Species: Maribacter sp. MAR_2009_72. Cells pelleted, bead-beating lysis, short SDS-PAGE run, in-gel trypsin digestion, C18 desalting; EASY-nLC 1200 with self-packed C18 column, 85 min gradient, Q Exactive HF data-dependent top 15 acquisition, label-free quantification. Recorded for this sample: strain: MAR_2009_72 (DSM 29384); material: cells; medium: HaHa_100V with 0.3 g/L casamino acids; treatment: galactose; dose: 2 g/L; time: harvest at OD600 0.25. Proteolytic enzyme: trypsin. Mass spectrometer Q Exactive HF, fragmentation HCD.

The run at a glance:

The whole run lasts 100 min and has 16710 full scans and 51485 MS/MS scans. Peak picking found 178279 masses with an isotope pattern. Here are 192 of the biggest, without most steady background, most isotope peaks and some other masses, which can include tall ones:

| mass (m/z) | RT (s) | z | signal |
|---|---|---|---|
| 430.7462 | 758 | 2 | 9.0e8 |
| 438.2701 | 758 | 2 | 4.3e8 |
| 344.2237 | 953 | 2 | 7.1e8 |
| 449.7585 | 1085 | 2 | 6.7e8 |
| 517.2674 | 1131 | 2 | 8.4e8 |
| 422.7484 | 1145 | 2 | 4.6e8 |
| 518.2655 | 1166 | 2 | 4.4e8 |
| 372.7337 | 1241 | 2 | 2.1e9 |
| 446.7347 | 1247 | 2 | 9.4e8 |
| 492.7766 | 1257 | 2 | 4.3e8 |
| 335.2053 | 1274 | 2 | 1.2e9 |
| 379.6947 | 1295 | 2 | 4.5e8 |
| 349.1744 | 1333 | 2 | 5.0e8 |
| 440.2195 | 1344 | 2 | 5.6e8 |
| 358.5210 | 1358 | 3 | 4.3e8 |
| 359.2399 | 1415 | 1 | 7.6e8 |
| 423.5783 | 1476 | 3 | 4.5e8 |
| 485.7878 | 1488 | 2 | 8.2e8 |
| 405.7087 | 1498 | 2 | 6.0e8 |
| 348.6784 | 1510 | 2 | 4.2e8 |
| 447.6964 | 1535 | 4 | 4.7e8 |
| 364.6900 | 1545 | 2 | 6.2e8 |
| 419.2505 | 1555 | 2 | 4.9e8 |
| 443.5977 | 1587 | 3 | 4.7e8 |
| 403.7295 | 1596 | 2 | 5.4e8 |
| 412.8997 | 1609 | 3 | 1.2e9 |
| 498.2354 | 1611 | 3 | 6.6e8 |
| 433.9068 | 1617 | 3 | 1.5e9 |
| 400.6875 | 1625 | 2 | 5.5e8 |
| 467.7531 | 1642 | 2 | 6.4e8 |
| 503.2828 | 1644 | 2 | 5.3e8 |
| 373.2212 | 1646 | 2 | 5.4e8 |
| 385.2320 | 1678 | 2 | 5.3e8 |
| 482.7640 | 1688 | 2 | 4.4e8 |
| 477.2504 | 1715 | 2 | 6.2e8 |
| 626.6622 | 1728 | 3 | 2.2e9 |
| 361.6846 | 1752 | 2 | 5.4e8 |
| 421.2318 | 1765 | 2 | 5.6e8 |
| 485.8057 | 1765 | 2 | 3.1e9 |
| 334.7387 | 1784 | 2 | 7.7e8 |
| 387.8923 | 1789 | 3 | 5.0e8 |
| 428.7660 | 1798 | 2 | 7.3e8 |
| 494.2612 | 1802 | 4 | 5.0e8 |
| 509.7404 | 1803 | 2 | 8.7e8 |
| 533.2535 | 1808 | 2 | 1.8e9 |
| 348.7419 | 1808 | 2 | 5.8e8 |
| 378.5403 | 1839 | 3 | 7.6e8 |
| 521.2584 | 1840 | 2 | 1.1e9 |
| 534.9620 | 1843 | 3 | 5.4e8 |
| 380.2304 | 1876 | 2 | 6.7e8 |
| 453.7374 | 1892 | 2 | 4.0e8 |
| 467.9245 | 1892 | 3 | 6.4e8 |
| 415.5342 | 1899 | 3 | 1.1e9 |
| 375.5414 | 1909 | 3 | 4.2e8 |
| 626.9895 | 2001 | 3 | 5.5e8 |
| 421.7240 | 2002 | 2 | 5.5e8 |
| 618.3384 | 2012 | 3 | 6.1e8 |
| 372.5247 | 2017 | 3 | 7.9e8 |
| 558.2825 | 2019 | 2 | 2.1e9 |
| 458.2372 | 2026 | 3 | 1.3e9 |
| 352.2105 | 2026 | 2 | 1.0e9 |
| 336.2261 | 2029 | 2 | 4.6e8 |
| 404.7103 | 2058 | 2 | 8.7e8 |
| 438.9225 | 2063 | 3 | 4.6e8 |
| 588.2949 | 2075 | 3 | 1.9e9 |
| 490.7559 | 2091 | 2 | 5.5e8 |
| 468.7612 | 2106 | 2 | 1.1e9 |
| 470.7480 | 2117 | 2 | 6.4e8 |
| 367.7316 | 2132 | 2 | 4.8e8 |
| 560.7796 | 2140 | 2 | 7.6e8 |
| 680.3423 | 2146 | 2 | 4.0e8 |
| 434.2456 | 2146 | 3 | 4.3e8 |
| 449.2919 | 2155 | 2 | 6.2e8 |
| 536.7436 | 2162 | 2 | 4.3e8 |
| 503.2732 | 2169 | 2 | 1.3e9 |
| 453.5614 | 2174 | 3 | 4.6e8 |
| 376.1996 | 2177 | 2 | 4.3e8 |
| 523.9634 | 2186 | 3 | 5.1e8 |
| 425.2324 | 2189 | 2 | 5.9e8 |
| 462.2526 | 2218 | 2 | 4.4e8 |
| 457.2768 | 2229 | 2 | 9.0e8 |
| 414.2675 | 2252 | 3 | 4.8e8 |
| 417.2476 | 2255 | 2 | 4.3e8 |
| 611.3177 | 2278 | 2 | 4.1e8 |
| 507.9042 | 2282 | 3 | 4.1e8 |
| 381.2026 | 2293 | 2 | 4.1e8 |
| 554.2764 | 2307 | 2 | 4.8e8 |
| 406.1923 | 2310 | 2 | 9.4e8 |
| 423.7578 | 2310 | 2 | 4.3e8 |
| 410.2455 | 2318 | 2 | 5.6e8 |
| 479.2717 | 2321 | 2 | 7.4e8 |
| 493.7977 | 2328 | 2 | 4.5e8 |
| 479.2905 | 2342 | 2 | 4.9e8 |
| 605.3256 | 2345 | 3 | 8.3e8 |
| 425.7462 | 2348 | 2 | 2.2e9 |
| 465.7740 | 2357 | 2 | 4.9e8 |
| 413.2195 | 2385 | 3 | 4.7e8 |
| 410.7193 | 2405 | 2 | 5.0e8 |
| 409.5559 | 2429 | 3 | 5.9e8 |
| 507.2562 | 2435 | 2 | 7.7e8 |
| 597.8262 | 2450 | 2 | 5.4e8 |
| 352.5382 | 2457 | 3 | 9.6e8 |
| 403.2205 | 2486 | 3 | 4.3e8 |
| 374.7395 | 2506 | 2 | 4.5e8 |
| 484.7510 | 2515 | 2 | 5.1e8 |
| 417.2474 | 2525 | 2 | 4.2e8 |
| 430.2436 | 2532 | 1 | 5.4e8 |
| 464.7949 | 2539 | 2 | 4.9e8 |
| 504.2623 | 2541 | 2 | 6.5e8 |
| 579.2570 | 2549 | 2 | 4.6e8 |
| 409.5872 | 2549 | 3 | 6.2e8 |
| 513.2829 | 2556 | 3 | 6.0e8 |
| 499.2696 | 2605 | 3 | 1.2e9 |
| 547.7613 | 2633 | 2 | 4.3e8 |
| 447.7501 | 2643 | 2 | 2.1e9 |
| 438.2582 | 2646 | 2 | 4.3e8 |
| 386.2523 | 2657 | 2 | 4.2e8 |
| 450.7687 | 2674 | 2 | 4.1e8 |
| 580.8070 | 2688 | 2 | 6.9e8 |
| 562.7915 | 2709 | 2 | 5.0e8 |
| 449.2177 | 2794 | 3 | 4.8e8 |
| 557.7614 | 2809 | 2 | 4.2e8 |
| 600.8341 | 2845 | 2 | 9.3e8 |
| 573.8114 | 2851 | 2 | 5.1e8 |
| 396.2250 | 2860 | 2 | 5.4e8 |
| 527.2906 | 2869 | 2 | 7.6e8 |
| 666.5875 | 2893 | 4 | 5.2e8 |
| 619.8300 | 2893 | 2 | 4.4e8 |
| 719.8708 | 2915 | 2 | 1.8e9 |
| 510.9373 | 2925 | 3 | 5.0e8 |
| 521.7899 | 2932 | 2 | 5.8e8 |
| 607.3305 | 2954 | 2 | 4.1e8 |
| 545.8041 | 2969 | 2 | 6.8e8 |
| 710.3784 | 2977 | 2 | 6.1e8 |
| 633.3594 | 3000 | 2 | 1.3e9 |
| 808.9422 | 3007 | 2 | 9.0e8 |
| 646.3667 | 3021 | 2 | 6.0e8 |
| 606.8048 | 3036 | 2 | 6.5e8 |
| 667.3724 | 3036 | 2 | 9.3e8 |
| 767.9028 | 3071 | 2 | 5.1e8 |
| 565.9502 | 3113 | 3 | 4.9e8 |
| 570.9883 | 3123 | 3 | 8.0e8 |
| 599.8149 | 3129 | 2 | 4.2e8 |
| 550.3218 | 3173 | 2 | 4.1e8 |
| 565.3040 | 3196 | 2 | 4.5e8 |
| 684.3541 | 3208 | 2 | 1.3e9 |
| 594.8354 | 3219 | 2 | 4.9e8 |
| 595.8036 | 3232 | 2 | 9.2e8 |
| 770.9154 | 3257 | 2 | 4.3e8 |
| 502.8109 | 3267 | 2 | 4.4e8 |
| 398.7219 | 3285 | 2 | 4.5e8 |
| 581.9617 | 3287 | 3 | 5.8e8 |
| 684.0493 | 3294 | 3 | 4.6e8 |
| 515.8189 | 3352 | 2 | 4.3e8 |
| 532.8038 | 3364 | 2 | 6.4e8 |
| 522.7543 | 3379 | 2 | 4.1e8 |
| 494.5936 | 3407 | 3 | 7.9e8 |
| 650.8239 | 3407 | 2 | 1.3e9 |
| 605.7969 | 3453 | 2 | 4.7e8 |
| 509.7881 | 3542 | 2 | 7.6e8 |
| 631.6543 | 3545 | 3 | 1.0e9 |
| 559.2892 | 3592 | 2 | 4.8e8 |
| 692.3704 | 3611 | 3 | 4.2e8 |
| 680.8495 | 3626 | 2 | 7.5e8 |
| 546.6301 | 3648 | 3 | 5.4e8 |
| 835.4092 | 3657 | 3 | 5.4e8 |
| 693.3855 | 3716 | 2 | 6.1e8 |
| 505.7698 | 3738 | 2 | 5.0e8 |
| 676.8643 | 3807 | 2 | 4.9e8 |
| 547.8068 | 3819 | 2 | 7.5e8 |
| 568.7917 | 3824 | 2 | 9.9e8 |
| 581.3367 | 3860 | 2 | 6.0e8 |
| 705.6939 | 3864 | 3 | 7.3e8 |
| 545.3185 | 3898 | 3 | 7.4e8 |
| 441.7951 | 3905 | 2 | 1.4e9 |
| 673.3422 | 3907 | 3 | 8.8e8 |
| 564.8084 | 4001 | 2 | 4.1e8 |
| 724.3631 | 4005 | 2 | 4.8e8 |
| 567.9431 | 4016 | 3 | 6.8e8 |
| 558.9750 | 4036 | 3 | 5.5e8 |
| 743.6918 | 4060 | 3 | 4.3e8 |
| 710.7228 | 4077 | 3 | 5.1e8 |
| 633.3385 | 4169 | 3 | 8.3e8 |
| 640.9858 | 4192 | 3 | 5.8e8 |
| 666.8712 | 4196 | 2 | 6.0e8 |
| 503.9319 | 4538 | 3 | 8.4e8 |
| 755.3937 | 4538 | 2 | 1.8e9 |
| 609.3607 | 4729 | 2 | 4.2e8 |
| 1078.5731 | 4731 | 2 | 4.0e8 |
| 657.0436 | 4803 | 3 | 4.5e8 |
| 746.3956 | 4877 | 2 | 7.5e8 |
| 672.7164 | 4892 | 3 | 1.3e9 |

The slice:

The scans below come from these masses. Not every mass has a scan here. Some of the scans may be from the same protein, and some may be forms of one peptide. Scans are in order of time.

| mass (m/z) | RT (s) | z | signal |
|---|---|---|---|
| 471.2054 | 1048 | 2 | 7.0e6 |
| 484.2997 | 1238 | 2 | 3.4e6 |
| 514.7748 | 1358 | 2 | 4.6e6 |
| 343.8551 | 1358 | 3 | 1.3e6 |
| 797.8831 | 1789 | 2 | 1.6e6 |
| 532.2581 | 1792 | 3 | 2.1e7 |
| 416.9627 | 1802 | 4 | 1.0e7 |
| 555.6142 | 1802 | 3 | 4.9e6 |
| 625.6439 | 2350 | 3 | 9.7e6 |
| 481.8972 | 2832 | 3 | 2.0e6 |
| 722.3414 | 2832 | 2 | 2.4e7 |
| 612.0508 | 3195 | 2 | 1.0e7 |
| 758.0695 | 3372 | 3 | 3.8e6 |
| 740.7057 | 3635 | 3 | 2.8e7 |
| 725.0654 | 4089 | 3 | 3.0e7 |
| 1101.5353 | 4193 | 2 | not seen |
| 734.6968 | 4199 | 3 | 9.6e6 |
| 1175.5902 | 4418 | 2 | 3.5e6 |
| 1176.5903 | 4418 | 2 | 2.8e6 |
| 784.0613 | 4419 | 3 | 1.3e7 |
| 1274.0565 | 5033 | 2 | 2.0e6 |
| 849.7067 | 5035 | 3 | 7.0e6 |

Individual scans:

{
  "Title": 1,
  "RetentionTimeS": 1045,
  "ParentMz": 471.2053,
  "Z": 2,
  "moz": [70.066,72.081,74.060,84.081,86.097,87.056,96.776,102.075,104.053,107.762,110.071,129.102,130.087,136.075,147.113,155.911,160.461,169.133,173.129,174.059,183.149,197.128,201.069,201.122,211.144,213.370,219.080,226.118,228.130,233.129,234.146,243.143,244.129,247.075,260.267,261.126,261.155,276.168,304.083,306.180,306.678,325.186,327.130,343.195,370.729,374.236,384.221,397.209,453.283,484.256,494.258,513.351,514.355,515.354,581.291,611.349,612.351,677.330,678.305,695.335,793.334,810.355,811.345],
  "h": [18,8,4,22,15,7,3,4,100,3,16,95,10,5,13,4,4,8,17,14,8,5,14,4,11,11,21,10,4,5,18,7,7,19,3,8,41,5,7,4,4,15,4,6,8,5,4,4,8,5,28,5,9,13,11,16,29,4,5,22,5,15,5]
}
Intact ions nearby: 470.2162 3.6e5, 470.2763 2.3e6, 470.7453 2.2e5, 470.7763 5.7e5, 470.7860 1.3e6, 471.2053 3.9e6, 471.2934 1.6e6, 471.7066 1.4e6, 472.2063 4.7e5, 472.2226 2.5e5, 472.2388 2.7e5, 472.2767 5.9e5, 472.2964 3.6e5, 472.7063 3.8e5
Hits:
* MDNSPYSK (prob. 0.99)
Explained peaks:
Imm-M 104.053
y1-H2O 129.102
y4 494.258
y6 695.335
Imm-K-NH3 84.081
a2 219.080
b2 247.075
Imm-P 70.066
y2 234.146
y7 810.355
y1 147.113
y5 581.291
y1-NH3 130.087
Imm-N 87.056
y6-NH3 678.305
Imm-Y 136.075
y7-NH3 793.334
y3 397.209
y6-H2O 677.330

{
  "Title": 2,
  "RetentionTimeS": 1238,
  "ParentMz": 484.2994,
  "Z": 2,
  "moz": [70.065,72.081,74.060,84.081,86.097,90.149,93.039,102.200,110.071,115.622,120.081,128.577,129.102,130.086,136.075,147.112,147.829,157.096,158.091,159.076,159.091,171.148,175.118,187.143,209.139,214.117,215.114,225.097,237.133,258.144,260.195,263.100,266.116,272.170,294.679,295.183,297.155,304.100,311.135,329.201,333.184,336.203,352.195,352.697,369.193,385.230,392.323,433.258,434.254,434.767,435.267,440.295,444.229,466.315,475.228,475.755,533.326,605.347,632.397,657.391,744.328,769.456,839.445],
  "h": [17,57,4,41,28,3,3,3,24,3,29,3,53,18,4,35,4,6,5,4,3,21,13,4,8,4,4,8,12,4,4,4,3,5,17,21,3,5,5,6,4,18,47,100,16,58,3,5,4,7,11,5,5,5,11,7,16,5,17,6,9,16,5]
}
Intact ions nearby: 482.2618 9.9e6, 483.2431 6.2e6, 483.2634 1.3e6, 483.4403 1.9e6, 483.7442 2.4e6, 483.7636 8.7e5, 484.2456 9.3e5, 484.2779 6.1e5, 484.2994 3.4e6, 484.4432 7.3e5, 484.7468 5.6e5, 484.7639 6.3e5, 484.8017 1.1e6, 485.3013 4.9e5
Hits:
* VVHVVSSLK (prob. 0.99)
From: Enoyl-[acyl-carrier protein] reductase II (SAMN05192545_0588, A0ABY0U3E5, Maribacter dokdonensis)
Explained peaks:
y7++ 385.230
Imm-V 72.081
y1-H2O 129.102
Imm-K-NH3 84.081
y1 147.112
Imm-L/I 86.097
Imm-H 110.071
a2 171.148
b3 336.203
y1-NH3 130.086
y6 632.397
y7 769.456
y5 533.326
b4 435.267
y8++ 434.767
y2 260.195
y4 434.254

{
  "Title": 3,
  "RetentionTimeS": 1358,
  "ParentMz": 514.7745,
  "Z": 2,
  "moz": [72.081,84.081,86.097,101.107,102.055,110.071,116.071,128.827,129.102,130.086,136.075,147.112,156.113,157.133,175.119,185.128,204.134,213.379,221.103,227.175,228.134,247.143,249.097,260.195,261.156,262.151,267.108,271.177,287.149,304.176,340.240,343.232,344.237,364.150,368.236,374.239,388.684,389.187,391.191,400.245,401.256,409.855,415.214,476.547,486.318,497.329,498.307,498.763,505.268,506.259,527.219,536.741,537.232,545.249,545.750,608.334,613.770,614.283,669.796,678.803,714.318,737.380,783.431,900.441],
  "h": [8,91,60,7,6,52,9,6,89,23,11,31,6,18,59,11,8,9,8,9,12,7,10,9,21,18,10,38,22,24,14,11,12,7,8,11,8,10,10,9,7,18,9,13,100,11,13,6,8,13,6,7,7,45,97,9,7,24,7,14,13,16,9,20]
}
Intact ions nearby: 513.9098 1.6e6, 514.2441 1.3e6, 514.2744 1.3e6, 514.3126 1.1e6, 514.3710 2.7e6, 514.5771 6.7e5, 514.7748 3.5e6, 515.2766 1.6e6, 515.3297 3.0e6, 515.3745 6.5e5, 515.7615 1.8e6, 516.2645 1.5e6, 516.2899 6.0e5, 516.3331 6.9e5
Hits:
* KYEAYIGGK (prob. 0.99)
Explained peaks:
Imm-K-NH3 84.081
y1-H2O 129.102
Imm-L/I 86.097
y1 147.112
y1-NH3 130.086
y3 261.156
y8 900.441
y7 737.380
parent-NH3++ 506.259
Imm-Y 136.075
y4 374.239
y6 608.334
y2 204.134
a1 101.107
Imm-E 102.055

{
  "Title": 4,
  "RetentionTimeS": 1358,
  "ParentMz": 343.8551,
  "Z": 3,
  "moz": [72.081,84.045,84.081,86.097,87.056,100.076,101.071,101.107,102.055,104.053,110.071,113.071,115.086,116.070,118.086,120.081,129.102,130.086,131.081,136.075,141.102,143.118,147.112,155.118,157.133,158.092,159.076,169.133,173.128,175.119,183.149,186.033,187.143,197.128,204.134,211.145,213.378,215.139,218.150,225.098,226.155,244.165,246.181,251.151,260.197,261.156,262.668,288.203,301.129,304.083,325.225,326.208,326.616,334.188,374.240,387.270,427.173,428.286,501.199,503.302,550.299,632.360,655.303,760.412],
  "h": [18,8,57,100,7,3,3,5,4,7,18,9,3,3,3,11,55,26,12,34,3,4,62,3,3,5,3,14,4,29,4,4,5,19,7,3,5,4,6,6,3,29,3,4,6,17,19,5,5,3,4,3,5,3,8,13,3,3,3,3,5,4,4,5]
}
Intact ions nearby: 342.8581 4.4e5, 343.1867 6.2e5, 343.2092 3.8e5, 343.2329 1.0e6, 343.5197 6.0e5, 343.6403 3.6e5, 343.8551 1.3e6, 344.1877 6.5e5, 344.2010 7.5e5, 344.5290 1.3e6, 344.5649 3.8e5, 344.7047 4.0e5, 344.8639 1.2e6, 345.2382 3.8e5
Hits:
* KYEAYIGGK as its M+1 isotope (prob. 0.90)
Explained peaks:
Imm-L/I 86.097
y1 147.112
Imm-K-NH3 84.081
y1-H2O 129.102
Imm-Y 136.075
y1-NH3 130.086
y3 261.156
y3++ 131.081
y4 374.240
Imm-E-H2O 84.045
y2 204.134
a1 101.107
b5 655.303
Imm-E 102.055

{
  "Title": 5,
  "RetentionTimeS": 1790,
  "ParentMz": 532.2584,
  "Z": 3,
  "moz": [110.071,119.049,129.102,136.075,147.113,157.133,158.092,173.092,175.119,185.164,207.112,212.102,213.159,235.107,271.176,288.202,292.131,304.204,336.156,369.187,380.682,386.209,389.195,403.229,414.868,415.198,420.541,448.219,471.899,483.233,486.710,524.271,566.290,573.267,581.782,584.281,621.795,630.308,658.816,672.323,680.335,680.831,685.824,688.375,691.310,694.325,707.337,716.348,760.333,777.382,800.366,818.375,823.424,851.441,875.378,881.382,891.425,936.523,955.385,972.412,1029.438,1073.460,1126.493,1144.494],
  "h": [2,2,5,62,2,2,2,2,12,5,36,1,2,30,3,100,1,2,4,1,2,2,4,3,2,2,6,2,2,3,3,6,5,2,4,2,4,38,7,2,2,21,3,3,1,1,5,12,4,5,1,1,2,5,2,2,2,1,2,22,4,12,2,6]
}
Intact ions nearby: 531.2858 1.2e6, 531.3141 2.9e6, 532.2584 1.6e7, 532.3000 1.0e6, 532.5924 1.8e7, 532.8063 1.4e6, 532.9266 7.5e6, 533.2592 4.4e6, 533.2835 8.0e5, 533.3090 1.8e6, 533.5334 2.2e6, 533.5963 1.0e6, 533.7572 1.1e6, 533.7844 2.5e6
Hits:
* YATPDRNPNYDIR (prob. 0.99)
Explained peaks:
y2 288.202
Imm-Y 136.075
y10++ 630.308
a2 207.112
b2 235.107
y11++ 680.831
y12++ 716.348
y1 175.119
y10+++ 420.541
y8++ 524.271
y4 566.290
y6 777.382
y12-H2O++ 707.337
b3 336.156
y10-NH3++ 621.795
y6++ 389.195
y9++ 581.782
y2-NH3 271.176
y3 403.229
internal-AT 173.092
y5 680.335
y11-NH3++ 672.323
b4-H2O 415.198
y1-NH3 158.092
y6-NH3++ 380.682
y7 891.425
y9-NH3++ 573.267
internal-PDRNPN 694.325
internal-NP 212.102
b7 818.375
internal-PDR 369.187
b7-H2O 800.366

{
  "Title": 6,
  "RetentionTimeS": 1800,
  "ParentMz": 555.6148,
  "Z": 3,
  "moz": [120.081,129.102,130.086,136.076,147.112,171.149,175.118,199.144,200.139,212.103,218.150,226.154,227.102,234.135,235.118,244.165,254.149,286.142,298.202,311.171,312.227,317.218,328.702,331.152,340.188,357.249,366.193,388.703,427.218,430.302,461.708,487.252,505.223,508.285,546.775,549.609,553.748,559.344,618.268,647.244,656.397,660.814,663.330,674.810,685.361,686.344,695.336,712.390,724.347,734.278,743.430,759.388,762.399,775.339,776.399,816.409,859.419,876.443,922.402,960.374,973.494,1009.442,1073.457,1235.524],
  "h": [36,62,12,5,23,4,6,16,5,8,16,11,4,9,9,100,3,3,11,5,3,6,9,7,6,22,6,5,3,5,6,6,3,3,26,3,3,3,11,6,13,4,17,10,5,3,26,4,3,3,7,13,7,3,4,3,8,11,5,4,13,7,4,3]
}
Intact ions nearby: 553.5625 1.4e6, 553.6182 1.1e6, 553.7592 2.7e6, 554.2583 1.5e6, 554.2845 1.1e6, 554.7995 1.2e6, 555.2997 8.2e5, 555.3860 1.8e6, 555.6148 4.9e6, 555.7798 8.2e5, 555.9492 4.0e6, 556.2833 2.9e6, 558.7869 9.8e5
Hits:
* FKDREMDSPELVAK (prob. 0.99)
Explained peaks:
y1-H2O 129.102
Imm-F 120.081
y12++ 695.336
y1 147.112
y2 218.150
y13++ 759.388
y6 656.397
y1-NH3 130.086
b10++ 618.268
b11++ 674.810
y6++ 328.702
y7 743.430
b8 1009.442
b7++ 461.708
y3 317.218
internal-PEL 340.188
b7 922.402
y4 430.302
y2-H2O 200.139
y5 559.344
b10 1235.524
b12++ 724.347
b8++ 505.223
parent-H2O+++ 549.609
internal-SPEL 427.218
b9++ 553.748

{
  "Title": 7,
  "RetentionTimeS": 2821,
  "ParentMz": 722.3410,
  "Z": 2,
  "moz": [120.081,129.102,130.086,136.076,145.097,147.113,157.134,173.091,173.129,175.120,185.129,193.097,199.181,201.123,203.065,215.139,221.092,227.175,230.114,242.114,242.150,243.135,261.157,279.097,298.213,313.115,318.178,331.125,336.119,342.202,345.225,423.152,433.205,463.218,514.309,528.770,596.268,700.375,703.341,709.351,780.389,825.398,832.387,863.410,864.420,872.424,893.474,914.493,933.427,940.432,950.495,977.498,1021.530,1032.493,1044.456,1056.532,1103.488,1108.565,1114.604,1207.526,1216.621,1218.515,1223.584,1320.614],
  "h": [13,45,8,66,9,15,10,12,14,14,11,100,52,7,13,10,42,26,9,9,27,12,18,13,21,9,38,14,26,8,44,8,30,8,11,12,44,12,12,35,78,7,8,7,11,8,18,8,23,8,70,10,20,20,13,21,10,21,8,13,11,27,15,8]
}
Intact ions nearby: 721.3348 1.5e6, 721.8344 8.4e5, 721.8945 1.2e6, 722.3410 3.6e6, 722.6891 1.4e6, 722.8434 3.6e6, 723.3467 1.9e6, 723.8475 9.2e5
Hits:
* GYDSAGIALYDGNK (prob. 0.99)
Explained peaks:
a2 193.097
y7 780.389
y9 950.495
Imm-Y 136.076
y1-H2O 129.102
y5 596.268
b2 221.092
y3 318.178
y6 709.351
y4 433.205
internal-AGI 242.150
b3 336.119
internal-IAL 298.213
y11 1108.565
y10 1021.530
y8 893.474
y2 261.157
y1 147.113
y12 1223.584
internal-DSAG 331.125
internal-DS 203.065
internal-YD 279.097
internal-IA 185.129
internal-IA-CO 157.134
y1-NH3 130.086
b4 423.152
internal-ALYD 463.218
Further peaks fit a co-eluting peptide: LIDYDYEASVEK, charge 2, m/z 722.85; its peaks: b2 227.175, b3 342.202, y7 825.398, y8 940.432, y9 1103.488, y10 1218.515

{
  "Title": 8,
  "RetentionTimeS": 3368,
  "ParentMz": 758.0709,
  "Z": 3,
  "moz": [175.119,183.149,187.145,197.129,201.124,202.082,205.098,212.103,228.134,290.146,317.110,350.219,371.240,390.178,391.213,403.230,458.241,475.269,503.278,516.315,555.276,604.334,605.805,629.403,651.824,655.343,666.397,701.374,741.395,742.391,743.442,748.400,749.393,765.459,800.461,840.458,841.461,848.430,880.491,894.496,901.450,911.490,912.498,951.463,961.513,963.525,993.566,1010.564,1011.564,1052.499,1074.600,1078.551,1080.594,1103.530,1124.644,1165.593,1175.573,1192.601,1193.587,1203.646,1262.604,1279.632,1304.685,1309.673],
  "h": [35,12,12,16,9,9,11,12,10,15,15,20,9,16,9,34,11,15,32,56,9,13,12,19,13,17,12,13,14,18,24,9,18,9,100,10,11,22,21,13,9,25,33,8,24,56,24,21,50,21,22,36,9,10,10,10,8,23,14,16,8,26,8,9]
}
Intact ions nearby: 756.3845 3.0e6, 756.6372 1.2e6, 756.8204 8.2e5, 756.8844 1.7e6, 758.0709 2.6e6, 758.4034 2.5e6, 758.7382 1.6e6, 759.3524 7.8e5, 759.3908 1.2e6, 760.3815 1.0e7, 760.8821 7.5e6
Hits:
* VPIKNNVDLSNDYGNIILDR (prob. 0.99)
Explained peaks:
y7 800.461
y8 963.525
y4 516.315
y9 1078.551
y1 175.119
y3 403.230
y11 1279.632
b9 993.566
y6 743.442
y10 1192.601
b8 880.491
y5 629.403
b12++ 655.343
b2 197.129
internal-SND 317.110
y2 290.146
b6 666.397
internal-NI 228.134
b7 765.459
internal-SN 202.082
internal-LS 201.124
b12 1309.673
b10 1080.594
y11-NH3 1262.604
y10-NH3 1175.573

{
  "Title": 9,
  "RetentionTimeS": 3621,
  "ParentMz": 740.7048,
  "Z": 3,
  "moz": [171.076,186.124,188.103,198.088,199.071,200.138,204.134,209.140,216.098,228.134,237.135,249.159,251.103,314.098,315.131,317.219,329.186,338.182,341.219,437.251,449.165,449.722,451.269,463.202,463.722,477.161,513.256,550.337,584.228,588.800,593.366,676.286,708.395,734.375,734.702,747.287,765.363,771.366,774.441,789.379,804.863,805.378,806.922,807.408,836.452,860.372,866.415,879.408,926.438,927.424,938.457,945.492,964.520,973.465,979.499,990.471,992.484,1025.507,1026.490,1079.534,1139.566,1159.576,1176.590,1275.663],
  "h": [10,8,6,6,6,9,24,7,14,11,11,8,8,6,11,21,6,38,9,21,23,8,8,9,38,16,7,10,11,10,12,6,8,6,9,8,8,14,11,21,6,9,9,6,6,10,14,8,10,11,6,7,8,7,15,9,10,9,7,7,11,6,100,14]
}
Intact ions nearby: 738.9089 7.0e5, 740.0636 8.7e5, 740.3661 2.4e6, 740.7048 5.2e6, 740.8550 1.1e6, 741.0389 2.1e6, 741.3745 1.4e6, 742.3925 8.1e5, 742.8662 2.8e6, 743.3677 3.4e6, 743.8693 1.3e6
Hits:
* QSDYISLHVPDQQDYILGK as its M+1 isotope (prob. 0.99)
Explained peaks:
y10 1176.590
internal-SLH 338.182
b8-H2O++ 463.722
y2 204.134
b7-H2O 789.379
internal-SLHV 437.251
y3 317.219
b4-NH3 477.161
y11 1275.663
b2 216.098
y5 593.366
internal-HV 237.135
internal-PDQQD 584.228
b8-NH3 927.424
y10++ 588.800
b8-H2O 926.438
parent-NH3+++ 734.702
y14++ 806.922
b9-H2O 1025.507
internal-ISLH 451.269
y6 708.395
y2-H2O 186.124
y8 964.520
y9 1079.534
b9-H2O++ 513.256
b9-NH3 1026.490
internal-HV-CO 209.140
b14-H2O++ 804.863
b2-H2O 198.088
a2 188.103
b3-NH3 314.098
y7 836.452
parent-H2O+++ 734.375
b2-NH3 199.071

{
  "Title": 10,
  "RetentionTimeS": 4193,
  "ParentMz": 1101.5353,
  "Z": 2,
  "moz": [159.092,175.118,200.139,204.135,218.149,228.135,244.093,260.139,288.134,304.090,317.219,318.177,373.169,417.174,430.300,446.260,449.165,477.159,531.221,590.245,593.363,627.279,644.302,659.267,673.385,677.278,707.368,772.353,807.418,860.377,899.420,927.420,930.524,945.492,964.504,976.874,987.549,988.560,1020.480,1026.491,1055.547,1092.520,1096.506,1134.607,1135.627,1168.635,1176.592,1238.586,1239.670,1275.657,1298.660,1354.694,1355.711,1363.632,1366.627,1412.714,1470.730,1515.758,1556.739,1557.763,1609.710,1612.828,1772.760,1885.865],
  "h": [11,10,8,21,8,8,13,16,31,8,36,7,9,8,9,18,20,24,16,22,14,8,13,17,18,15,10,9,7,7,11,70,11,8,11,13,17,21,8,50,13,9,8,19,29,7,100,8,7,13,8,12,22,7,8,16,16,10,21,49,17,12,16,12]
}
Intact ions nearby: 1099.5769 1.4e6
Hits:
* (-17.03)-QSDYISLHVPDQQDYILGK (prob. 0.99)
Explained peaks:
y10 1176.592
b8 927.420
b9 1026.491
y3 317.219
b4 477.159
b5 590.245
y2 204.135
a4 449.165
b6-H2O 659.267
b14 1609.710
b15 1772.760
y12 1412.714
b6 677.278
y5 593.363
internal-DQ 244.093
y11 1275.657
y14 1612.828
b16 1885.865
a8 899.420
y8 964.504
b7-H2O 772.353
y4 430.300
parent-H2O++ 1092.520
b12 1366.627
b11 1238.586

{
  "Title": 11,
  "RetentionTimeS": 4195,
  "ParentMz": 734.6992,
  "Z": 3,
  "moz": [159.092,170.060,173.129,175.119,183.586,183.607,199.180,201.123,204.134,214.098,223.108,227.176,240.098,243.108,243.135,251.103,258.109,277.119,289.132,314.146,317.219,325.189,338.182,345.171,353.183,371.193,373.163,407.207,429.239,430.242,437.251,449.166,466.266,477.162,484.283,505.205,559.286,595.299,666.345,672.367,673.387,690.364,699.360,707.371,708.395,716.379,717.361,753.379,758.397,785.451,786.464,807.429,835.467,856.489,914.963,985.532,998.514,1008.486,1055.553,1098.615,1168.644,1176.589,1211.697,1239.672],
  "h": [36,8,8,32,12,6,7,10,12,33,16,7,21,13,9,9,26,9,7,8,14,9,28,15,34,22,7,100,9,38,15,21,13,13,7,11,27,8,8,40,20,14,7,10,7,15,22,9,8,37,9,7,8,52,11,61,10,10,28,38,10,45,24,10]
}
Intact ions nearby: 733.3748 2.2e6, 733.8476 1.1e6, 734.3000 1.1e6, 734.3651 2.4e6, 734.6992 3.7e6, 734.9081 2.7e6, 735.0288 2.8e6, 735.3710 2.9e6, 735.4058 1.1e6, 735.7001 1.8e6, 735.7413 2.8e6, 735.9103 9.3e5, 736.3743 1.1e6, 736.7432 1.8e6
Hits:
* WWNQAFEAIGYKDAFQVK as its M+1 isotope (prob. 0.90)
Explained peaks:
Imm-W 159.092
y9 1055.553
a2 345.171
y16++ 914.963
y6 707.371
y11 1239.672
y10 1168.644
y13++ 758.397
y7 835.467
b2 373.163
Further peaks fit a co-eluting peptide: EQILEALIEPSAR, charge 2, m/z 734.90; its peaks: y1 175.119, b2 258.109, b3 371.193, y4 430.242, y5 559.286, y6 672.367, y7 785.451, y8 856.489, y9 985.532, y10 1098.615, y11 1211.697

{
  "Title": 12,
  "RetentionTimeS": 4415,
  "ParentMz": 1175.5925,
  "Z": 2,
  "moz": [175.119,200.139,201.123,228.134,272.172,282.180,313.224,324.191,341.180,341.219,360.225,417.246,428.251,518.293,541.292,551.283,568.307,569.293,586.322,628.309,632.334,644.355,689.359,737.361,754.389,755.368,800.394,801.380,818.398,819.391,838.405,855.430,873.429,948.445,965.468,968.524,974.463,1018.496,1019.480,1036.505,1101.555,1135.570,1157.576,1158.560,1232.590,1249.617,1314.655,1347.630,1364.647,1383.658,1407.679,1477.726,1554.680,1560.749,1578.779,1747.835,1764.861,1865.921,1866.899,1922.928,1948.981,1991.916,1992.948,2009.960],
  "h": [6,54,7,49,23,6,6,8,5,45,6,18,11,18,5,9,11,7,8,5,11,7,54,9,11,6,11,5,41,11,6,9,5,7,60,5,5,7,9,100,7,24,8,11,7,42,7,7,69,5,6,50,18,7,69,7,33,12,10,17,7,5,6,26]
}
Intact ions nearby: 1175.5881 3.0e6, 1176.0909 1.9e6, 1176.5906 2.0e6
Hits:
* NLLSGTWTLDNVAFEGNTGNVK (prob. 0.99)
Explained peaks:
y10 1036.505
y13 1364.647
y15 1578.779
y9 965.468
y7 689.359
a2 200.139
y14 1477.726
b2 228.134
b3 341.219
y12 1249.617
y8 818.398
y16 1764.861
y19 2009.960
y11 1135.570
y5 518.293
y4 417.246
y18 1922.928
y17 1865.921
b7-H2O 754.389
b6-H2O 568.307
y8-H2O 800.394
y6 632.334
b4 428.251
b8-H2O 855.430
y10-NH3 1019.480
b6 586.322
b3-NH3 324.191
y13-NH3 1347.630
y9-NH3 948.445
y16-NH3 1747.835
b10 1101.555
y12-NH3 1232.590
y15-H2O 1560.749
internal-LS 201.123
b6-NH3 569.293
y10-H2O 1018.496
b12 1314.655
y19-NH3 1992.948
y3 360.225
b7-NH3 755.368
a3 313.224
y8-NH3 801.380
b9-H2O 968.524

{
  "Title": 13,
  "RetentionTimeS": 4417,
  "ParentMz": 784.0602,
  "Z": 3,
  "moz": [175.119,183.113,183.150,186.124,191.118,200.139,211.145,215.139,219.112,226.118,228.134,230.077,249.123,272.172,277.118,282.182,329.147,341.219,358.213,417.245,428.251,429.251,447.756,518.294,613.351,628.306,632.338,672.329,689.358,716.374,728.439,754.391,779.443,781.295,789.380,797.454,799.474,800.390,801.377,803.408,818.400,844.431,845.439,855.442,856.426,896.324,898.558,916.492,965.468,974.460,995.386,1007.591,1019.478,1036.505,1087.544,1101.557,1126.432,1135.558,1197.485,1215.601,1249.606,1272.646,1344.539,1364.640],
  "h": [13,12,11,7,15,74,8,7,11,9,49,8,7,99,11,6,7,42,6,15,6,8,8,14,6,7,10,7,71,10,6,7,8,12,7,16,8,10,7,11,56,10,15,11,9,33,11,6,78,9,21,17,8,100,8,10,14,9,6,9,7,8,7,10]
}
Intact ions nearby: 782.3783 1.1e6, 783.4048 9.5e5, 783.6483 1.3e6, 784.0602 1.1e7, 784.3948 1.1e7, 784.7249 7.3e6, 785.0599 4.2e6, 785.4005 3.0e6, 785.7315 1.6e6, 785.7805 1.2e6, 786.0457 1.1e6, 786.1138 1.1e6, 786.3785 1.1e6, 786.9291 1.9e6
The same neutral mass as scan 12, in a different charge state and at about the same time. The peaks in common include scan 12's y5, y6, y7, y8, y9, y10, y12 and y13.
Hits:
* NLLSGTWTLDNVAFEGNTGNVK (prob. 0.99)
Explained peaks:
y10 1036.505
y9 965.468
a2 200.139
y7 689.358
y8 818.400
b2 228.134
b3 341.219
internal-AF-CO 191.118
y4 417.245
y5 518.294
b8-H2O 855.442
internal-FE 277.118
internal-AF 219.112
y13 1364.640
y8-H2O 800.390
y6 632.338
b10 1101.557
b11 1215.601
b8-NH3 856.426
y10-NH3 1019.478
internal-DN 230.077
internal-FE-CO 249.123
y12 1249.606
b7-H2O 754.391
internal-DNV 329.147
internal-TL 215.139
y7-NH3 672.329
y8-NH3 801.377
b4 428.251

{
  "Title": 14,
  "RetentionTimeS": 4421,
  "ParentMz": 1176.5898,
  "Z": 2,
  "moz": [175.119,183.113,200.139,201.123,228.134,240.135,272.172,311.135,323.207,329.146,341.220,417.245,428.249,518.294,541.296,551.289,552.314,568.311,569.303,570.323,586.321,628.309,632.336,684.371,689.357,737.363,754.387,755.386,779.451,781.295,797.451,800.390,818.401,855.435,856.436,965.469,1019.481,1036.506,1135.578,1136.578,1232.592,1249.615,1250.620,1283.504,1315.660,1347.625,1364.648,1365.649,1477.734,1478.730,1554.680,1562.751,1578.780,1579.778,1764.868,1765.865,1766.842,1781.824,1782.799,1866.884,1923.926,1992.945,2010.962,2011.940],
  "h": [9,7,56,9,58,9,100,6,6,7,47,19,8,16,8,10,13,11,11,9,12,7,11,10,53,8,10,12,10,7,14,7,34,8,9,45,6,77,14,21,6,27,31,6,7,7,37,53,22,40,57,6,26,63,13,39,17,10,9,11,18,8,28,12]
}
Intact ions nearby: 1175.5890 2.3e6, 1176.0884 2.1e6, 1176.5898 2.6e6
Hits:
* NLLSGTWTLDNVAFEGNTGNVK as its M+2 isotope (prob. 0.90)
* NLLSGTWTLDN(+0.98)VAFEGNTGNVK as its M+1 isotope (prob. 0.05)
Explained peaks under the best match:
y10 1036.506
y15 iso1 1579.778
b2 228.134
a2 200.139
y13 iso1 1365.649
y7 689.357
b3 341.220
y9 965.469
y14 iso1 1478.730
y16 iso1 1765.865
y13 1364.648
y8 818.401
y12 iso1 1250.620
y12 1249.615
y15 1578.780
y14 1477.734
y11 iso1 1136.578
y4 417.245
y5 518.294
y11 1135.578
y16 1764.868
b6 586.321
b7-H2O iso1 755.386
b6-H2O 568.311
y6 632.336
b7-H2O 754.387
internal-LS 201.123
b8-H2O iso1 856.436
b8-H2O 855.435
b4 428.249
y19-NH3 1992.945
internal-DNV 329.146
internal-LS-H2O 183.113
y13-NH3 1347.625
y8-H2O 800.390
y10-NH3 1019.481
y12-NH3 1232.592
b3-H2O 323.207

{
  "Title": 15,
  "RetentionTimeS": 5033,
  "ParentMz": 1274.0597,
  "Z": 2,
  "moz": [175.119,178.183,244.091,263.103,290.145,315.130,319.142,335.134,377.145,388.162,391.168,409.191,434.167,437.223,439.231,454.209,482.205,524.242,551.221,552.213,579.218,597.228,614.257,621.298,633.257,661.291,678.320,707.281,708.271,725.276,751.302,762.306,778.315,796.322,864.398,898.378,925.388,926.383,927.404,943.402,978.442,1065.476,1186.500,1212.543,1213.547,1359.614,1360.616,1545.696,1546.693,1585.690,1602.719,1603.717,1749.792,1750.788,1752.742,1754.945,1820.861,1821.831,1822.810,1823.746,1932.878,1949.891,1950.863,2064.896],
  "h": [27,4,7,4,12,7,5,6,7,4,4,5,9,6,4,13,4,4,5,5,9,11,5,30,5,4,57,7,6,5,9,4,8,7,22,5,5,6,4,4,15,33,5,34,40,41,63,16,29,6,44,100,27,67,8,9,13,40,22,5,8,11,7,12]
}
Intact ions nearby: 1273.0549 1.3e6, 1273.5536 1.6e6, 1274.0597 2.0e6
Hits:
* YGGGFDQAFGWFFSNWGPSFDR as its M+2 isotope (prob. 0.99)
Explained peaks:
y13 iso1 1603.717
y14 iso1 1750.788
y11 iso1 1360.616
y6 678.320
y13 1602.719
y11 1359.614
y10 iso1 1213.547
y10 1212.543
y9 1065.476
y5 621.298
y12 iso1 1546.693
y14 1749.792
y1 175.119
y7 864.398
y12 1545.696
y8 978.442
a5 454.209
y2 290.145
b6 597.228
b6-H2O 579.218
b8-H2O 778.315
internal-GGFD 377.145
internal-DQA 315.130
b8 796.322
b7-H2O 707.281
internal-DQ 244.091
b4 335.134
b7-NH3 708.271
y13-NH3 1585.690
y3 437.223
b9-NH3 926.383
b9-H2O 925.388
internal-GGGF 319.142
b7 725.276
b11 1186.500
internal-SNW 388.162
b9 943.402
b5 482.205
y4 524.242
internal-FD 263.103
y6-NH3 661.291

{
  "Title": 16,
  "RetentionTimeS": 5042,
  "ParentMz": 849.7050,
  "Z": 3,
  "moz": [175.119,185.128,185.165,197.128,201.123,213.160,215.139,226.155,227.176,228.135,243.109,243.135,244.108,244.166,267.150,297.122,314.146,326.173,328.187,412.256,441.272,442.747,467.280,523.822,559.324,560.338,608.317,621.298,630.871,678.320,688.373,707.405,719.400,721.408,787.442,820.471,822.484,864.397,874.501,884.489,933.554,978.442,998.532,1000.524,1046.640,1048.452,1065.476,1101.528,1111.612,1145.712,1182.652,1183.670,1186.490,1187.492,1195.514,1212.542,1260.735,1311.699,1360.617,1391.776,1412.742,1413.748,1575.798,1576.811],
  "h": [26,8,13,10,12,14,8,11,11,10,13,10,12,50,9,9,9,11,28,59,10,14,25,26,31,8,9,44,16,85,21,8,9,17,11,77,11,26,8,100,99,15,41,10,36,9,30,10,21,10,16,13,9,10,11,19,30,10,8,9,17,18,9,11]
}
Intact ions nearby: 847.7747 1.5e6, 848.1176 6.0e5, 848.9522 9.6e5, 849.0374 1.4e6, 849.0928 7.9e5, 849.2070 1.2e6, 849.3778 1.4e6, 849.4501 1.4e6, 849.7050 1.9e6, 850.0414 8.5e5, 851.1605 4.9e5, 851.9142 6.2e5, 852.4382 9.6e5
Hits:
* YGGGFDQAFGWFFSNWGPSFDR as its M+2 isotope (prob. 0.90)
Explained peaks:
y6 678.320
y5 621.298
y9 1065.476
y1 175.119
y7 864.397
y10 1212.542
y8 978.442
y10-NH3 1195.514
b11 iso1 1187.492
y9-NH3 1048.452
b11 1186.490

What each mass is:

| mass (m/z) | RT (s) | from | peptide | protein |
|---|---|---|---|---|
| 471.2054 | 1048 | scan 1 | MDNSPYSK | - |
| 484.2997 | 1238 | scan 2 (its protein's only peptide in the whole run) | VVHVVSSLK | Enoyl-[acyl-carrier protein] reductase II (A0ABY0U3E5) (rests on one peptide) |
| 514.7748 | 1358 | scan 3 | KYEAYIGGK | - |
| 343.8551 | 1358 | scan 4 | KYEAYIGGK as its M+1 isotope | - |
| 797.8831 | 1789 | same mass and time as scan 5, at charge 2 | YATPDRNPNYDIR | - |
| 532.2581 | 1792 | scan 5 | YATPDRNPNYDIR | - |
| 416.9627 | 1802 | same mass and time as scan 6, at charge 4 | FKDREMDSPELVAK | - |
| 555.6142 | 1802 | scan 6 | FKDREMDSPELVAK | - |
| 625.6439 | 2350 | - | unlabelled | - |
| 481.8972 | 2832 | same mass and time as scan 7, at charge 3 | GYDSAGIALYDGNK | - |
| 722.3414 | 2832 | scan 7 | GYDSAGIALYDGNK | - |
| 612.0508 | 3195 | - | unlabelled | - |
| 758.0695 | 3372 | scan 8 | VPIKNNVDLSNDYGNIILDR | - |
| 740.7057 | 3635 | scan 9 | QSDYISLHVPDQQDYILGK as its M+1 isotope | - |
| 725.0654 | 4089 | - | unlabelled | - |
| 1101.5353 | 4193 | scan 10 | (-17.03)-QSDYISLHVPDQQDYILGK | - |
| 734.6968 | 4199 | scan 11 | WWNQAFEAIGYKDAFQVK as its M+1 isotope | - |
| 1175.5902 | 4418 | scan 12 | NLLSGTWTLDNVAFEGNTGNVK | - |
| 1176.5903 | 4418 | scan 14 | NLLSGTWTLDNVAFEGNTGNVK as its M+2 isotope | - |
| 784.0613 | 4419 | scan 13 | NLLSGTWTLDNVAFEGNTGNVK | - |
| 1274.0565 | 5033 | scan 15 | YGGGFDQAFGWFFSNWGPSFDR as its M+2 isotope | - |
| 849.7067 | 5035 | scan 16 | YGGGFDQAFGWFFSNWGPSFDR as its M+2 isotope | - |